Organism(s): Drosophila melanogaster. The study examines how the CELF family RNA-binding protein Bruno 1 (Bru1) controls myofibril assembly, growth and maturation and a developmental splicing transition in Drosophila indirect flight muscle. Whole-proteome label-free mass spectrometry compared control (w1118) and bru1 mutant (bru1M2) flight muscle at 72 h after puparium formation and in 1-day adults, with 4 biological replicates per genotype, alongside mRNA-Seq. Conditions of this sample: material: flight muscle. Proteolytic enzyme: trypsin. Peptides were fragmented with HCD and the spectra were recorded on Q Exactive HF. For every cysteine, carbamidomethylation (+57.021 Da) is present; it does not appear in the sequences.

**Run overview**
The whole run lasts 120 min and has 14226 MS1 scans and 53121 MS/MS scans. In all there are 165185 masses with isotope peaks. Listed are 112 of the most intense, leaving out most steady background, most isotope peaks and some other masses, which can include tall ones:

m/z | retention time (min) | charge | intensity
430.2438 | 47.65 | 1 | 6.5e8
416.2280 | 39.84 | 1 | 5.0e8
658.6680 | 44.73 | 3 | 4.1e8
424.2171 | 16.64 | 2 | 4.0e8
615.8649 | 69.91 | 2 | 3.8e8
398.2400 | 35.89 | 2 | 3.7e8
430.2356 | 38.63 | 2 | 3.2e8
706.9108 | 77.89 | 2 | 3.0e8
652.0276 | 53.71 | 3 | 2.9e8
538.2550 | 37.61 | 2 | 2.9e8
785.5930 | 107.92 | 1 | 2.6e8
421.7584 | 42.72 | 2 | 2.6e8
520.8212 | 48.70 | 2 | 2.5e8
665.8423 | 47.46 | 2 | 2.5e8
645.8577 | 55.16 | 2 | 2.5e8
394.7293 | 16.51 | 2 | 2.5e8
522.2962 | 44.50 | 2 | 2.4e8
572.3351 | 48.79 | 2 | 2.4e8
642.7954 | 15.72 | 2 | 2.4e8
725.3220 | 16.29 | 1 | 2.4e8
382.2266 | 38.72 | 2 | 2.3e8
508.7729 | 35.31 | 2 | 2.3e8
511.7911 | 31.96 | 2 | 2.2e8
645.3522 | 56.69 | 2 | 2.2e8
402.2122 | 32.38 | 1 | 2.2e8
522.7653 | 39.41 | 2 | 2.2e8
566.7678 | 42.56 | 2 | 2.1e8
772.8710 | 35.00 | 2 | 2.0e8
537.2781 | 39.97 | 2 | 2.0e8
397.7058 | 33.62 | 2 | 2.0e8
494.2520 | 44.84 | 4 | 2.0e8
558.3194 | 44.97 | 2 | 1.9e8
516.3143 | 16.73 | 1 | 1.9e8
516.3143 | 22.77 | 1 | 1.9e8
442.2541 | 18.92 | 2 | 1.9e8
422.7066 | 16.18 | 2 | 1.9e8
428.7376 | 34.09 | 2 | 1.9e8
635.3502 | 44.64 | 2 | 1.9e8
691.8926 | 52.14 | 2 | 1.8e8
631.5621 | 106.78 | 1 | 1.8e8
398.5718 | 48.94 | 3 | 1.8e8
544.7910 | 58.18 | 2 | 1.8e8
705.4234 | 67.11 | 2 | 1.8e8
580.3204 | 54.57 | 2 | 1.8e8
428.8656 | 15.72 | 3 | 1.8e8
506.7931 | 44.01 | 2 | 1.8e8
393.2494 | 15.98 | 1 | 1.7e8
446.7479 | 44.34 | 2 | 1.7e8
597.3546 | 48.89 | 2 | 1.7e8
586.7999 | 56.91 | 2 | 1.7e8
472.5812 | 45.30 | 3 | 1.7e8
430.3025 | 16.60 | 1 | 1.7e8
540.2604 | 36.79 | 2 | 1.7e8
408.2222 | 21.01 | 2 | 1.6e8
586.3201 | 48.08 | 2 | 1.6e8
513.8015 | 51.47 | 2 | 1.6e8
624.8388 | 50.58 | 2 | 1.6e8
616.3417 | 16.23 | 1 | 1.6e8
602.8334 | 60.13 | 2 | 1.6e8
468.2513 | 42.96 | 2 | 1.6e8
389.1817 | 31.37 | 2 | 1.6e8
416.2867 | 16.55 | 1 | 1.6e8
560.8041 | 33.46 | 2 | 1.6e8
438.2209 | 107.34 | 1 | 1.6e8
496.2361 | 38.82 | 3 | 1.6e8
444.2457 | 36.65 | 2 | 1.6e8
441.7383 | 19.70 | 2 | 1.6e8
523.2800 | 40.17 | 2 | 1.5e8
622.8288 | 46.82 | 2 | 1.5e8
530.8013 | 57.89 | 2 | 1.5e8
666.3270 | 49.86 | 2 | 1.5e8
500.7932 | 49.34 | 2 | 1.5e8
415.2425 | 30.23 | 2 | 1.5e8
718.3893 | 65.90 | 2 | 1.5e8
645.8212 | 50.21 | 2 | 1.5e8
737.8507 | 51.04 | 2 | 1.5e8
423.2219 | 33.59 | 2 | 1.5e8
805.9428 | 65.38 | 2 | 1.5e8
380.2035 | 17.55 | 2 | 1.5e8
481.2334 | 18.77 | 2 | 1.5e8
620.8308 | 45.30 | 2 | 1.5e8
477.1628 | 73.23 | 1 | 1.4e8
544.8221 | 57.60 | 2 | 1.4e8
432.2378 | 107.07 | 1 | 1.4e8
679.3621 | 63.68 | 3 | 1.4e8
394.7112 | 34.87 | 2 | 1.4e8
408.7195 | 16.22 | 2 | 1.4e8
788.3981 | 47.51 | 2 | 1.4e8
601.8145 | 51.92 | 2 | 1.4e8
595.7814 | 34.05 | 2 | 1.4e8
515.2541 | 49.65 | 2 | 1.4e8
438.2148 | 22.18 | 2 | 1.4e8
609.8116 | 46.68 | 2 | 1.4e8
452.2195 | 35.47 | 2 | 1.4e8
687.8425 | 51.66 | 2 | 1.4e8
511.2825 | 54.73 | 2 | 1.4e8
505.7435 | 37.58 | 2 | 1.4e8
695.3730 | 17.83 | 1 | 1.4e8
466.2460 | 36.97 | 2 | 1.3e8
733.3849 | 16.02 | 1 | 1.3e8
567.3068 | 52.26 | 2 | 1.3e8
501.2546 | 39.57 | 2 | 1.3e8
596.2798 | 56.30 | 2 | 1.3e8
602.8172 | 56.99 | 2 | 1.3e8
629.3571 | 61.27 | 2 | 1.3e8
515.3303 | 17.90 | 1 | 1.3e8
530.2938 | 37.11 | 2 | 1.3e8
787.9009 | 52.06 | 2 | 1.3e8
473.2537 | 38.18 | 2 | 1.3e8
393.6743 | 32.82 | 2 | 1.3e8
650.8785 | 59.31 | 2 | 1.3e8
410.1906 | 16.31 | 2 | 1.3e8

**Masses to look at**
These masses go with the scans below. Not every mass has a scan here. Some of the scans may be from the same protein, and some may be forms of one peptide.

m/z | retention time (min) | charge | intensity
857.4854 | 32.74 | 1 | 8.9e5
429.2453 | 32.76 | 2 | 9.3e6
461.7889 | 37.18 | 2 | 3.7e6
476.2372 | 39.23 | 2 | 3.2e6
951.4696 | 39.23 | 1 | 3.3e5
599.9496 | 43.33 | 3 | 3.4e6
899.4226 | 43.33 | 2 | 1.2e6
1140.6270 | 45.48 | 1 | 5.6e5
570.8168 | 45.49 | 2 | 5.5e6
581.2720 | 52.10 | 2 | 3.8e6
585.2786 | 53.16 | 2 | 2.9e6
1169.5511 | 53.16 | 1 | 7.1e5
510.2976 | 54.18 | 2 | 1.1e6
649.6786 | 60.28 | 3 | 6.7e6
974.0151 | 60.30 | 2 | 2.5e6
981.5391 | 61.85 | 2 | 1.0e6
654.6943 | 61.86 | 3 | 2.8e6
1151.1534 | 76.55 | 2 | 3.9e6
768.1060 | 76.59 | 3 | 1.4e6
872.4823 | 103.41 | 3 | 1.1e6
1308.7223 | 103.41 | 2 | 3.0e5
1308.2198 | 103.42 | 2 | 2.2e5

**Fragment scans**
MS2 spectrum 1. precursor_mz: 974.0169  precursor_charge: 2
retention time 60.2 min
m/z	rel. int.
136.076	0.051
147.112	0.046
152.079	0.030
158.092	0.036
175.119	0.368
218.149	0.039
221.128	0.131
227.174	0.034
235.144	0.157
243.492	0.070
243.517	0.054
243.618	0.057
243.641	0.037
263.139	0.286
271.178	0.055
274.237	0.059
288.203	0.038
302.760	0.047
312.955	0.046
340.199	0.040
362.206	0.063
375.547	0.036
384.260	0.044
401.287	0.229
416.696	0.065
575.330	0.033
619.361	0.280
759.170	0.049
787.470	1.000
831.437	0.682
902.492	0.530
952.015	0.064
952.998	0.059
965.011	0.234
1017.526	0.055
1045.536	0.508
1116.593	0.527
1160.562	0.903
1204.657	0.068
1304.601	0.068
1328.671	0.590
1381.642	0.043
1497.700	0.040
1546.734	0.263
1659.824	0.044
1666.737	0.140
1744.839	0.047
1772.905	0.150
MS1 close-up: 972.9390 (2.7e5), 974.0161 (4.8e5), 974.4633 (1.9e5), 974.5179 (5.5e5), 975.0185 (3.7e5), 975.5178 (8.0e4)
Best hit: VYVTRPDVDDSGLELLR
Confidence: 0.99
Protein: Glyoxylate reductase/hydroxypyruvate reductase (CG1236, Q8MR05)
Assigned peaks:
- 175.119: y(1)
- 288.203: y(2)
- 401.287: y(3)
- 787.470: y(7)
- 902.492: y(8)
- 1017.526: y(9)
- 1116.593: y(10)
- 1328.671: y(12)
- 263.139: b(2)
- 362.206: b(3)
- 619.361: b(5)
- 831.437: b(7)
- 1045.536: b(9)
- 1160.562: b(10)
- 1304.601: b(12)
- 1546.734: b(14)
- 1659.824: b(15)
- 1772.905: b(16)
- 158.092: y(1)-NH3
- 271.178: y(2)-NH3
- 384.260: y(3)-NH3
- 235.144: a(2)
- 965.011: parent-H2O^2
- 227.174: internal LL
- 136.076: imm(Y)

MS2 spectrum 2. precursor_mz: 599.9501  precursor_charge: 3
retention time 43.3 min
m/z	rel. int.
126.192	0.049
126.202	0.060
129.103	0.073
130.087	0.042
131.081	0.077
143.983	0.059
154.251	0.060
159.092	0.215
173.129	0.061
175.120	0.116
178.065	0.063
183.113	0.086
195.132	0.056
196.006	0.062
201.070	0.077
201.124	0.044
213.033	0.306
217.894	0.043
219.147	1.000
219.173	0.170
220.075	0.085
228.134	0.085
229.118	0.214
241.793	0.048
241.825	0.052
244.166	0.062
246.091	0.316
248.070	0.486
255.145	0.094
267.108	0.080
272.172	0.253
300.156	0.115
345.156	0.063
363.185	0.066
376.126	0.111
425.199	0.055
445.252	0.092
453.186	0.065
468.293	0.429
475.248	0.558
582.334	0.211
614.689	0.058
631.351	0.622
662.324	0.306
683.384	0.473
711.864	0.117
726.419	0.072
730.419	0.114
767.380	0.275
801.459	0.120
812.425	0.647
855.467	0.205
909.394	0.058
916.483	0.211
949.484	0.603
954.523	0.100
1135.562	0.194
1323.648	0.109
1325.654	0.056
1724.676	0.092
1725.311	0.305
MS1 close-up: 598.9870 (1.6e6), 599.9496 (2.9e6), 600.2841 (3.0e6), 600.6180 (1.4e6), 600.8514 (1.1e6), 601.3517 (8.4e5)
Best hit: SCQVSTWHETNPVPR
Confidence: 0.99
Protein: Glyoxylate reductase/hydroxypyruvate reductase (CG1236, Q8MR05)
Assigned peaks:
- 175.120: y(1)
- 272.172: y(2)
- 468.293: y(4)
- 582.334: y(5)
- 683.384: y(6)
- 812.425: y(7)
- 949.484: y(8)
- 475.248: y(8)^2
- 1135.562: y(9)
- 1323.648: y(11)
- 662.324: y(11)^2
- 711.864: y(12)^2
- 248.070: b(2)
- 376.126: b(3)
- 255.145: y(2)-NH3
- 767.380: y(13)-NH3^2
- 220.075: a(2)
- 228.134: internal QV
- 267.108: internal HE
- 453.186: internal WHE
- 159.092: imm(W)

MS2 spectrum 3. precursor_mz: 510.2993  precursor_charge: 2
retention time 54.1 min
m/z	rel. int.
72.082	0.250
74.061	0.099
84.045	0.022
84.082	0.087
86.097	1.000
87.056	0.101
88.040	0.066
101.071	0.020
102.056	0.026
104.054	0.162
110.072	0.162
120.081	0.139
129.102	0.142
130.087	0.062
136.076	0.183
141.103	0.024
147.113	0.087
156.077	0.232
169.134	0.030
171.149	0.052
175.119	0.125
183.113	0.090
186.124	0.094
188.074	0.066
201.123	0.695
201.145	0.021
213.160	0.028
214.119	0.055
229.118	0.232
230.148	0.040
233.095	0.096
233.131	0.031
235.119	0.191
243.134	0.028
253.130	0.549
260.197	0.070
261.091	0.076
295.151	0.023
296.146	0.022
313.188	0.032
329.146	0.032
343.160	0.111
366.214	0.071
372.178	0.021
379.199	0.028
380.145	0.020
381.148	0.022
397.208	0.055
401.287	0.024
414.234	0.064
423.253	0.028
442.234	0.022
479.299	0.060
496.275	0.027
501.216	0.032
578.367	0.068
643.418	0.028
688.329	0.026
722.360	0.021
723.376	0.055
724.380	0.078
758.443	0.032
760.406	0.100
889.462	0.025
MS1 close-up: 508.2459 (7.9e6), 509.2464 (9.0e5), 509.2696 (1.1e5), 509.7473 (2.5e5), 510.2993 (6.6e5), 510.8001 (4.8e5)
Best hit: LDNVVILPH
Confidence: 0.99
Protein: Glyoxylate reductase/hydroxypyruvate reductase (CG1236, Q8MR05)
Assigned peaks:
- 156.077: y(1)
- 253.130: y(2)
- 366.214: y(3)
- 479.299: y(4)
- 578.367: y(5)
- 229.118: b(2)
- 343.160: b(3)
- 442.234: b(4)
- 235.119: y(2)-H2O
- 201.123: a(2)
- 414.234: a(4)
- 186.124: internal NV-CO
- 213.160: internal VI
- 214.119: internal NV
- 313.188: internal NVV
- 329.146: internal DNV
- 72.082: imm(V)
- 86.097: imm(L/I)
- 87.056: imm(N)
- 88.040: imm(D)
- 110.072: imm(H)

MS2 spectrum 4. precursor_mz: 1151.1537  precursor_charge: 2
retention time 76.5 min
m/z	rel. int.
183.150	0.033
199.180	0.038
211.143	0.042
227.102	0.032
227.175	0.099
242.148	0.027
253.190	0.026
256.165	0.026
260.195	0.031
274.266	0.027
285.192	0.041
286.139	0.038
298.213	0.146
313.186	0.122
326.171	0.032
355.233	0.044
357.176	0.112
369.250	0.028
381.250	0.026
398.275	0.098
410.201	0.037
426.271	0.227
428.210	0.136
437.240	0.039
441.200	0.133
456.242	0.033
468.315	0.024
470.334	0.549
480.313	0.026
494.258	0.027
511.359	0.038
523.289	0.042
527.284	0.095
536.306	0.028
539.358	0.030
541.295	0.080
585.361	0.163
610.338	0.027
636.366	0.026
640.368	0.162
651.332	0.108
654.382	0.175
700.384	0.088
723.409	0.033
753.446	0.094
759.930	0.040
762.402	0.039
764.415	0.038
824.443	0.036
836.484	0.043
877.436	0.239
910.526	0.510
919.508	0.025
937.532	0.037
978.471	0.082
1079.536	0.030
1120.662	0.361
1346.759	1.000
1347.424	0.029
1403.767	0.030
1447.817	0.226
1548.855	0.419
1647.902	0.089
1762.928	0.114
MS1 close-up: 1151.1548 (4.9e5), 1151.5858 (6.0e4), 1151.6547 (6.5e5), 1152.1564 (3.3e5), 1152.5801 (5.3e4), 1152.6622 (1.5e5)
Best hit: ILAAGLDVTTPEPLPIDDPLLK
Confidence: 0.99
Protein: Glyoxylate reductase/hydroxypyruvate reductase (CG1236, Q8MR05)
Assigned peaks:
- 260.195: y(2)
- 470.334: y(4)
- 585.361: y(5)
- 700.384: y(6)
- 910.526: y(8)
- 1120.662: y(10)
- 1346.759: y(12)
- 1447.817: y(13)
- 1548.855: y(14)
- 1647.902: y(15)
- 1762.928: y(16)
- 227.175: b(2)
- 298.213: b(3)
- 369.250: b(4)
- 426.271: b(5)
- 539.358: b(6)
- 654.382: b(7)
- 753.446: b(8)
- 636.366: b(7)-H2O
- 836.484: b(9)-H2O
- 937.532: b(10)-H2O
- 199.180: a(2)
- 398.275: a(5)
- 511.359: a(6)
- 183.150: internal PL-CO
- 211.143: internal PL
- 227.102: internal PE
- 242.148: internal AGL
- 256.165: internal LAA
- 286.139: internal GLD
- 313.186: internal LAAG
- 326.171: internal PID
- 357.176: internal AGLD
- 437.240: internal PEPL
- 441.200: internal PIDD
- 536.306: internal PLPID
- 651.332: internal PLPIDD

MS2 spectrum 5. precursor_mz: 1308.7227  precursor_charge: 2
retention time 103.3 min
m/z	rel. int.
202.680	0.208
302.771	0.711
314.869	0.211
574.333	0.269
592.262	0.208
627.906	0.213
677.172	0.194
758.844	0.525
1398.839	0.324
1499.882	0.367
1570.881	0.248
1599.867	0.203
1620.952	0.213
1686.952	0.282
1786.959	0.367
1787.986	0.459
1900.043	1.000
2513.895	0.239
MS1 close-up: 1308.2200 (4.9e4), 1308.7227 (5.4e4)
Best hit: VGFTPDVLTDATAELTLALLLATNR as its M+1 isotope
Confidence: 0.60
Protein: Glyoxylate reductase/hydroxypyruvate reductase (CG1236, Q8MR05), if the peptide is right
Assigned peaks:
- 574.333: y(5)
- 1398.839: y(13)
- 1499.882: y(14)

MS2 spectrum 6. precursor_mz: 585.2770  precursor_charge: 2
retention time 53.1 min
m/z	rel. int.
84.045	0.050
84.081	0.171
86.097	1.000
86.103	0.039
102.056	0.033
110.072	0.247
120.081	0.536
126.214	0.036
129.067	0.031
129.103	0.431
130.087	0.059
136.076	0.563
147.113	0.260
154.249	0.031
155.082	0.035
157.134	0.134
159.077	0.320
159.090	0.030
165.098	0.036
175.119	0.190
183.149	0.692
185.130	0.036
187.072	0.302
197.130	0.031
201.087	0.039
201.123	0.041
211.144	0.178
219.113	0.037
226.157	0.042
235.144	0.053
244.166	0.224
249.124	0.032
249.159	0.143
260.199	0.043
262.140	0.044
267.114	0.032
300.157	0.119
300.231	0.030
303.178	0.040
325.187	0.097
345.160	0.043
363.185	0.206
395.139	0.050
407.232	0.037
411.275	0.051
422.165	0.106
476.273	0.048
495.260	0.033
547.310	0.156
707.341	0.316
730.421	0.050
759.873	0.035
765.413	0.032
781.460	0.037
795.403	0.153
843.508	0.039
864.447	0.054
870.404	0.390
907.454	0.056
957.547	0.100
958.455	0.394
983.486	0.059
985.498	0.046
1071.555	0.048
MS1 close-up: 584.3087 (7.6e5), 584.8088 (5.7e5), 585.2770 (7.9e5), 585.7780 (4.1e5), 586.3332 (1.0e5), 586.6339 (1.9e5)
Best hit: DALYCALTDK
Confidence: 0.99
Protein: Glyoxylate reductase/hydroxypyruvate reductase (CG1236, Q8MR05)
Assigned peaks:
- 147.113: y(1)
- 262.140: y(2)
- 363.185: y(3)
- 476.273: y(4)
- 547.310: y(5)
- 707.341: y(6)
- 870.404: y(7)
- 983.486: y(8)
- 187.072: b(2)
- 300.157: b(3)
- 129.103: y(1)-H2O
- 130.087: y(1)-NH3
- 159.077: a(2)
- 157.134: internal AL-CO
- 185.130: internal AL
- 345.160: internal CAL
- 395.139: internal YCA
- 84.081: imm(K-NH3)
- 86.097: imm(L/I)
- 136.076: imm(Y)

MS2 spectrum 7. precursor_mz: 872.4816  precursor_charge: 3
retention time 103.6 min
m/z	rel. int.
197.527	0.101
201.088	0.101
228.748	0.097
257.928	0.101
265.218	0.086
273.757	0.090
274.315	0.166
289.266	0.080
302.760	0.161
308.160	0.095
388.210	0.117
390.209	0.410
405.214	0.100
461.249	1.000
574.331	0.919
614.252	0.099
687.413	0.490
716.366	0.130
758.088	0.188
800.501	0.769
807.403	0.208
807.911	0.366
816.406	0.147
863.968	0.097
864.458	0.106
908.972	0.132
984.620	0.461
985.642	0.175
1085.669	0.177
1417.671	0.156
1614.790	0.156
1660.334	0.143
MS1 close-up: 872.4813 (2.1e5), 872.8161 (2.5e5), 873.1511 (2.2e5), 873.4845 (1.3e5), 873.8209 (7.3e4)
Best hit: VGFTPDVLTDATAELTLALLLATNR
Confidence: 0.90
Protein: Glyoxylate reductase/hydroxypyruvate reductase (CG1236, Q8MR05)
Assigned peaks:
- 390.209: y(3)
- 461.249: y(4)
- 574.331: y(5)
- 687.413: y(6)
- 800.501: y(7)
- 984.620: y(9)
- 1085.669: y(10)
- 405.214: b(4)
- 716.366: b(7)
- 1417.671: b(14)
- 201.088: internal AE

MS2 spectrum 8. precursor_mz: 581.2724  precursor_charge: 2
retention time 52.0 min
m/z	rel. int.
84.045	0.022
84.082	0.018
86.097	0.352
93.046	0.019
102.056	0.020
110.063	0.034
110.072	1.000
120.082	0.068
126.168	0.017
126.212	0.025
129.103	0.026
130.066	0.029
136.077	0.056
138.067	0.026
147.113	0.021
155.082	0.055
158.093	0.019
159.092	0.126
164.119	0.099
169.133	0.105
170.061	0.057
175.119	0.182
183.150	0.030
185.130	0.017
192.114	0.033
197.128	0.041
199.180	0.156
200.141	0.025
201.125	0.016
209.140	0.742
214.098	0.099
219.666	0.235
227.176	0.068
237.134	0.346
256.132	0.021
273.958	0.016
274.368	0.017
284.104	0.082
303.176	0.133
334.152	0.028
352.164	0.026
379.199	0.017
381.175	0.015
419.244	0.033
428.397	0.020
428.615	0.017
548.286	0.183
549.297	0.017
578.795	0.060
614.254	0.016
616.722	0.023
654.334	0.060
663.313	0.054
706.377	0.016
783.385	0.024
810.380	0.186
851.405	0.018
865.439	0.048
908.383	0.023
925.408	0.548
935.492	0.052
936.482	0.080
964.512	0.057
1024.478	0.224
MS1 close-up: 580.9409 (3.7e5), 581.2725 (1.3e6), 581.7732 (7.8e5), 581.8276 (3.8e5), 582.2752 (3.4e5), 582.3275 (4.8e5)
Best hit: HVDFDEMLR
Confidence: 0.99
Protein: Glyoxylate reductase/hydroxypyruvate reductase (CG1236, Q8MR05)
Assigned peaks:
- 175.119: y(1)
- 419.244: y(3)
- 548.286: y(4)
- 663.313: y(5)
- 810.380: y(6)
- 925.408: y(7)
- 1024.478: y(8)
- 237.134: b(2)
- 352.164: b(3)
- 614.254: b(5)
- 158.093: y(1)-NH3
- 908.383: y(7)-NH3
- 334.152: b(3)-H2O
- 209.140: a(2)
- 84.045: imm(E-H2O)
- 86.097: imm(L/I)
- 102.056: imm(E)
- 110.072: imm(H)
- 120.082: imm(F)

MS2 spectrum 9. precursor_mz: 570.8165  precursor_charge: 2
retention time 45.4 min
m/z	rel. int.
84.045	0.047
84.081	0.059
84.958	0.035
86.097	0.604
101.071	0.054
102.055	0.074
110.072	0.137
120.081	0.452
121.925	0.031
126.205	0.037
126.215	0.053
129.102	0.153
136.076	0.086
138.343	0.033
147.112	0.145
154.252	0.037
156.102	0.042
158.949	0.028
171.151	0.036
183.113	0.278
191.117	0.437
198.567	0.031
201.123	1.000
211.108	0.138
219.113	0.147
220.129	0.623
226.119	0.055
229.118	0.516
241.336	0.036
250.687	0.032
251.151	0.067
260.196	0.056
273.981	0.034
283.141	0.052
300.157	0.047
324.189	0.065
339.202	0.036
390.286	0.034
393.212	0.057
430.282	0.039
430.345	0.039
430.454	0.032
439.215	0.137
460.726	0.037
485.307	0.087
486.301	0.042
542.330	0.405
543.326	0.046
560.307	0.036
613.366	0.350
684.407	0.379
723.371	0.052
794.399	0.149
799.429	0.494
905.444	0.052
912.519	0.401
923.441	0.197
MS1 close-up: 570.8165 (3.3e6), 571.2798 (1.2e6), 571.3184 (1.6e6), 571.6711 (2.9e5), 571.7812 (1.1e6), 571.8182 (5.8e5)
Best hit: EVLDAAGPQLK
Confidence: 0.99
Protein: Glyoxylate reductase/hydroxypyruvate reductase (CG1236, Q8MR05)
Assigned peaks:
- 147.112: y(1)
- 260.196: y(2)
- 485.307: y(4)
- 542.330: y(5)
- 613.366: y(6)
- 684.407: y(7)
- 799.429: y(8)
- 912.519: y(9)
- 229.118: b(2)
- 129.102: y(1)-H2O
- 211.108: b(2)-H2O
- 324.189: b(3)-H2O
- 439.215: b(4)-H2O
- 102.055: a(1)
- 201.123: a(2)
- 226.119: internal PQ
- 283.141: internal GPQ
- 300.157: internal LDA
- 339.202: internal PQL
- 84.045: imm(E-H2O)
- 84.081: imm(K-NH3)
- 86.097: imm(L/I)
- 101.071: imm(Q)
Likely interfering peptide: AFEAYNEGLK [z=2] - b(2) 219.113, y(5) 560.307, y(6) 723.371, y(7) 794.399, y(8) 923.441

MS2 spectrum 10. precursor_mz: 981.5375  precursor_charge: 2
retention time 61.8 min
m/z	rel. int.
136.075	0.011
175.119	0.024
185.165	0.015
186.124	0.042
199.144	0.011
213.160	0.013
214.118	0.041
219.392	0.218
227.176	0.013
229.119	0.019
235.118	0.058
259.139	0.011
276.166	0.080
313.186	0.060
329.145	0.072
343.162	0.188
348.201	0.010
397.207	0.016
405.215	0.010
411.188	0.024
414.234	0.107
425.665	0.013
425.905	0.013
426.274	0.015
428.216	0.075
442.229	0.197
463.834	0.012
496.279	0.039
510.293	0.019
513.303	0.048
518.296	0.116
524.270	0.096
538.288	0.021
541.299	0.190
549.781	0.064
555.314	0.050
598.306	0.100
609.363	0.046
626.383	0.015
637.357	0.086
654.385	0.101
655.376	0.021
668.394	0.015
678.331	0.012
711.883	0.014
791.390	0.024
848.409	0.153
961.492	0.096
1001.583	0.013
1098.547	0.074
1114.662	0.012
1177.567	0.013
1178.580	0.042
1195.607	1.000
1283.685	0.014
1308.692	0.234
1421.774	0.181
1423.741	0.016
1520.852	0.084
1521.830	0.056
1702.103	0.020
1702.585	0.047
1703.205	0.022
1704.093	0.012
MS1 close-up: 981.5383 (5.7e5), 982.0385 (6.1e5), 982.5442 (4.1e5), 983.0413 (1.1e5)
Against scan 3, this peptide measures about 942.48 Da heavier. The peaks in common include that scan's b(2), b(3) and b(4). Shifted by that mass: scan 3's y(1) to 1098.547 (y(10) here), y(2) to 1195.607 (y(11) here), y(3) to 1308.692 (y(12) here), y(4) to 1421.774 (y(13) here), y(5) to 1520.852 (y(14) here).
Best hit: LDNVVILPHIGSADIETR
Confidence: 0.99
Protein: Glyoxylate reductase/hydroxypyruvate reductase (CG1236, Q8MR05)
Assigned peaks:
- 175.119: y(1)
- 276.166: y(2)
- 405.215: y(3)
- 518.296: y(4)
- 791.390: y(7)
- 848.409: y(8)
- 961.492: y(9)
- 1098.547: y(10)
- 549.781: y(10)^2
- 1195.607: y(11)
- 598.306: y(11)^2
- 1308.692: y(12)
- 1421.774: y(13)
- 1520.852: y(14)
- 229.119: b(2)
- 343.162: b(3)
- 442.229: b(4)
- 541.299: b(5)
- 654.385: b(6)
- 1001.583: b(9)
- 1114.662: b(10)
- 259.139: y(2)-NH3
- 1178.580: y(11)-NH3
- 524.270: b(5)-NH3
- 637.357: b(6)-NH3
- 414.234: a(4)
- 513.303: a(5)
- 185.165: internal VI-CO
- 186.124: internal NV-CO
- 199.144: internal VV
- 213.160: internal VI
- 214.118: internal NV
- 227.176: internal IL
- 235.118: internal PH
- 313.186: internal NVV
- 329.145: internal DNV
- 348.201: internal LPH
- 426.274: internal NVVI
- 428.216: internal DNVV

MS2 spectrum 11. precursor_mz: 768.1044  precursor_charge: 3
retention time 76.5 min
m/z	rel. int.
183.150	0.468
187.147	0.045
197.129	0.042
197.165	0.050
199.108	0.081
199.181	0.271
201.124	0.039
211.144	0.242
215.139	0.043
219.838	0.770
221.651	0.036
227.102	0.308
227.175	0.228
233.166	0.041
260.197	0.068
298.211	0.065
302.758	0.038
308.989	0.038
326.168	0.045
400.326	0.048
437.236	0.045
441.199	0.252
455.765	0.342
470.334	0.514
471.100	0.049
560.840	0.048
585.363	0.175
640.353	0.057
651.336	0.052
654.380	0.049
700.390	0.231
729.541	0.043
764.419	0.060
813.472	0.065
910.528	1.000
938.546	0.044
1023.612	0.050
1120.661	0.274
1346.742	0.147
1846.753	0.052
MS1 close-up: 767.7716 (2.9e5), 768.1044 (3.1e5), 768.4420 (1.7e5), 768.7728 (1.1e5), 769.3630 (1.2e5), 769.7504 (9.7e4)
Best hit: ILAAGLDVTTPEPLPIDDPLLK as its M+1 isotope
Confidence: 0.99
Protein: Glyoxylate reductase/hydroxypyruvate reductase (CG1236, Q8MR05)
Assigned peaks:
- 260.197: y(2)
- 187.147: y(3)^2
- 470.334: y(4)
- 585.363: y(5)
- 700.390: y(6)
- 813.472: y(7)
- 910.528: y(8)
- 455.765: y(8)^2
- 1023.612: y(9)
- 1120.661: y(10)
- 560.840: y(10)^2
- 1346.742: y(12)
- 227.175: b(2)
- 298.211: b(3)
- 654.380: b(7)
- 199.181: a(2)
- 183.150: internal PL-CO
- 199.108: internal TP
- 201.124: internal VT
- 211.144: internal PL
- 227.102: internal PE
- 441.199: internal PIDD
- 651.336: internal PLPIDD

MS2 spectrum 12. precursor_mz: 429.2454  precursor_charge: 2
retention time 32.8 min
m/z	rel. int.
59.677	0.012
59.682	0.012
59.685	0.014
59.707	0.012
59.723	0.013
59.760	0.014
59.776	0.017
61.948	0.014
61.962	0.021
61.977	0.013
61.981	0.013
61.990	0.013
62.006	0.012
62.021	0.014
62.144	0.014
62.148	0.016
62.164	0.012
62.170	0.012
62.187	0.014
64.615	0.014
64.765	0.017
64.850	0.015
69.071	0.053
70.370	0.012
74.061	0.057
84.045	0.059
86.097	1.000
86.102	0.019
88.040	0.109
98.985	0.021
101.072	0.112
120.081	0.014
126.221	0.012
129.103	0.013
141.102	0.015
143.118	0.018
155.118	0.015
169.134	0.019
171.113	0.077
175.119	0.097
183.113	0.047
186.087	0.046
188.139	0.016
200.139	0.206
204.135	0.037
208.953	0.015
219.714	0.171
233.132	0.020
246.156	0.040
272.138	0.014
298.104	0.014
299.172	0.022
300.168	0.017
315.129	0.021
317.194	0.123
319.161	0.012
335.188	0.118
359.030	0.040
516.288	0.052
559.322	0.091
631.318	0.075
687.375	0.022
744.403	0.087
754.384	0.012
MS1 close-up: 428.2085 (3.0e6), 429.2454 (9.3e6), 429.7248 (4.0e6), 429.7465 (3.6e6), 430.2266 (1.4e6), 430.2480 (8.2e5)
Best hit: IGQEIAAR
Confidence: 0.99
Protein: Glyoxylate reductase/hydroxypyruvate reductase (CG1236, Q8MR05)
Assigned peaks:
- 175.119: y(1)
- 246.156: y(2)
- 317.194: y(3)
- 559.322: y(5)
- 687.375: y(6)
- 744.403: y(7)
- 171.113: b(2)
- 299.172: b(3)
- 300.168: y(3)-NH3
- 335.188: y(6)-H2O^2
- 143.118: a(2)
- 186.087: internal GQ
- 315.129: internal GQE
- 84.045: imm(E-H2O)
- 86.097: imm(L/I)
- 101.072: imm(Q)

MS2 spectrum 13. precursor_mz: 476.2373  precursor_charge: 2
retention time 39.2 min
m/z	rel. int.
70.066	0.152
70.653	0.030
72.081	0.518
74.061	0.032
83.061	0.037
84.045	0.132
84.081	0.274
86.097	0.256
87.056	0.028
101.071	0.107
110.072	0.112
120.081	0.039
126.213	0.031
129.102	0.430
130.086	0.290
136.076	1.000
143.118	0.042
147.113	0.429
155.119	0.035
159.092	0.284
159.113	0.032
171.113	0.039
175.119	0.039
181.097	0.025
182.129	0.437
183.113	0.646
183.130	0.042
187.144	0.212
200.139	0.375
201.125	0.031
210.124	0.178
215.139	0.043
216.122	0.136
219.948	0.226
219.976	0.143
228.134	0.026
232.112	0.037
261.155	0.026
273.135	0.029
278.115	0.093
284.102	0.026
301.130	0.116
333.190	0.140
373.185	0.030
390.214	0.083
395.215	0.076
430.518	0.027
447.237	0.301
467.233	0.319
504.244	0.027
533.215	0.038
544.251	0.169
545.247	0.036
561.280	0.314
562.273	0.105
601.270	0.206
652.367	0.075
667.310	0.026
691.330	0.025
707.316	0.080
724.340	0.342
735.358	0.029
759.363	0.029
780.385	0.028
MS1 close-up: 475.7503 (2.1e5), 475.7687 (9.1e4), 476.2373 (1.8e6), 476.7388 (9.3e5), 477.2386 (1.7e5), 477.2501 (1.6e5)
Best hit: QVYNGGWK
Confidence: 0.99
Protein: Glyoxylate reductase/hydroxypyruvate reductase (CG1236, Q8MR05)
Assigned peaks:
- 147.113: y(1)
- 333.190: y(2)
- 390.214: y(3)
- 447.237: y(4)
- 561.280: y(5)
- 724.340: y(6)
- 228.134: b(2)
- 129.102: y(1)-H2O
- 130.086: y(1)-NH3
- 707.316: y(6)-NH3
- 210.124: b(2)-H2O
- 373.185: b(3)-H2O
- 544.251: b(5)-H2O
- 601.270: b(6)-H2O
- 101.071: a(1)
- 200.139: a(2)
- 467.233: parent-H2O^2
- 278.115: internal YN
- 301.130: internal GGW
- 72.081: imm(V)
- 84.045: imm(Q-NH3)
- 84.081: imm(K-NH3)
- 87.056: imm(N)
- 136.076: imm(Y)
- 159.092: imm(W)

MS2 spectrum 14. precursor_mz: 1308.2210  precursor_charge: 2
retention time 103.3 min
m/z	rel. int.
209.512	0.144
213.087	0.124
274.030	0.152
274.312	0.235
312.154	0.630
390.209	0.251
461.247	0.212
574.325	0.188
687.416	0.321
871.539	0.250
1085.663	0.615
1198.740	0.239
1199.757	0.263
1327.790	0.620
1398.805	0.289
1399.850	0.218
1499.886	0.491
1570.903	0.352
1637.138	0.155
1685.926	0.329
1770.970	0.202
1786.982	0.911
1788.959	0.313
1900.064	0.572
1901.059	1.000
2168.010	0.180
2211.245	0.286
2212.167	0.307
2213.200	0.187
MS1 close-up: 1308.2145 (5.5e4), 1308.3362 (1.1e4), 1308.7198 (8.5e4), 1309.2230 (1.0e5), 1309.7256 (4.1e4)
Same neutral mass as scan 7, in a different charge state and at about the same time. Recurring here: that scan's y(3), y(4), y(5), y(6) and y(10).
Best hit: VGFTPDVLTDATAELTLALLLATNR
Confidence: 0.99
Protein: Glyoxylate reductase/hydroxypyruvate reductase (CG1236, Q8MR05)
Assigned peaks:
- 390.209: y(3)
- 461.247: y(4)
- 574.325: y(5)
- 687.416: y(6)
- 871.539: y(8)
- 1085.663: y(10)
- 1198.740: y(11)
- 1327.790: y(12)
- 1398.805: y(13)
- 1499.886: y(14)
- 1570.903: y(15)
- 1685.926: y(16)
- 1786.982: y(17)
- 1900.064: y(18)
- 2211.245: y(21)
- 213.087: internal PD
- 312.154: internal PDV
- 1901.059: y(18) iso1

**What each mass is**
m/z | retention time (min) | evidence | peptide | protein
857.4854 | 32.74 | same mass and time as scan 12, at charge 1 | IGQEIAAR | Glyoxylate reductase/hydroxypyruvate reductase (Q8MR05)
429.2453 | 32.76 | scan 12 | IGQEIAAR | Glyoxylate reductase/hydroxypyruvate reductase (Q8MR05)
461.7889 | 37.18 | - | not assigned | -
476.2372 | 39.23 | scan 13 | QVYNGGWK | Glyoxylate reductase/hydroxypyruvate reductase (Q8MR05)
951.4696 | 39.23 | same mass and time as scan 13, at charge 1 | QVYNGGWK | Glyoxylate reductase/hydroxypyruvate reductase (Q8MR05)
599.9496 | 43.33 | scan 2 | SCQVSTWHETNPVPR | Glyoxylate reductase/hydroxypyruvate reductase (Q8MR05)
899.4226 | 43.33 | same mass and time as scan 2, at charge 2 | SCQVSTWHETNPVPR | Glyoxylate reductase/hydroxypyruvate reductase (Q8MR05)
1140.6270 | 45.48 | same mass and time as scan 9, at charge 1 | EVLDAAGPQLK | Glyoxylate reductase/hydroxypyruvate reductase (Q8MR05)
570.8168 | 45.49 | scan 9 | EVLDAAGPQLK | Glyoxylate reductase/hydroxypyruvate reductase (Q8MR05)
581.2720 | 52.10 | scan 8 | HVDFDEMLR | Glyoxylate reductase/hydroxypyruvate reductase (Q8MR05)
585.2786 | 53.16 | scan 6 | DALYCALTDK | Glyoxylate reductase/hydroxypyruvate reductase (Q8MR05)
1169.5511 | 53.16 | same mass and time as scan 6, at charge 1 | DALYCALTDK | Glyoxylate reductase/hydroxypyruvate reductase (Q8MR05)
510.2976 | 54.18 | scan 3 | LDNVVILPH | Glyoxylate reductase/hydroxypyruvate reductase (Q8MR05)
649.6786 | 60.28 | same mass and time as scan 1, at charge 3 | VYVTRPDVDDSGLELLR | Glyoxylate reductase/hydroxypyruvate reductase (Q8MR05)
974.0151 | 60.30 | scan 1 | VYVTRPDVDDSGLELLR | Glyoxylate reductase/hydroxypyruvate reductase (Q8MR05)
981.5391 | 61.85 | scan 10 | LDNVVILPHIGSADIETR | Glyoxylate reductase/hydroxypyruvate reductase (Q8MR05)
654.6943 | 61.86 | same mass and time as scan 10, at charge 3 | LDNVVILPHIGSADIETR | Glyoxylate reductase/hydroxypyruvate reductase (Q8MR05)
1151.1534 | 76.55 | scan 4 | ILAAGLDVTTPEPLPIDDPLLK | Glyoxylate reductase/hydroxypyruvate reductase (Q8MR05)
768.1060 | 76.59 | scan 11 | ILAAGLDVTTPEPLPIDDPLLK as its M+1 isotope | Glyoxylate reductase/hydroxypyruvate reductase (Q8MR05)
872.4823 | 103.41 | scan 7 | VGFTPDVLTDATAELTLALLLATNR | Glyoxylate reductase/hydroxypyruvate reductase (Q8MR05)
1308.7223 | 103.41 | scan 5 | VGFTPDVLTDATAELTLALLLATNR as its M+1 isotope (uncertain) | Glyoxylate reductase/hydroxypyruvate reductase (Q8MR05), if the peptide is right
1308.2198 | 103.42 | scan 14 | VGFTPDVLTDATAELTLALLLATNR | Glyoxylate reductase/hydroxypyruvate reductase (Q8MR05)

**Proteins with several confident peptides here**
- Scans 1, 2, 3, 4, 6, 7, 8, 9, 10, 11, 12, 13 and 14: 11 peptides of Glyoxylate reductase/hydroxypyruvate reductase (CG1236, Q8MR05). These scans cover residues 44-60, 62-76, 87-96, 100-110, 134-158, 166-173, 198-205, 233-241 and 297-336 of its 362 residues. Scan 5 may belong here too.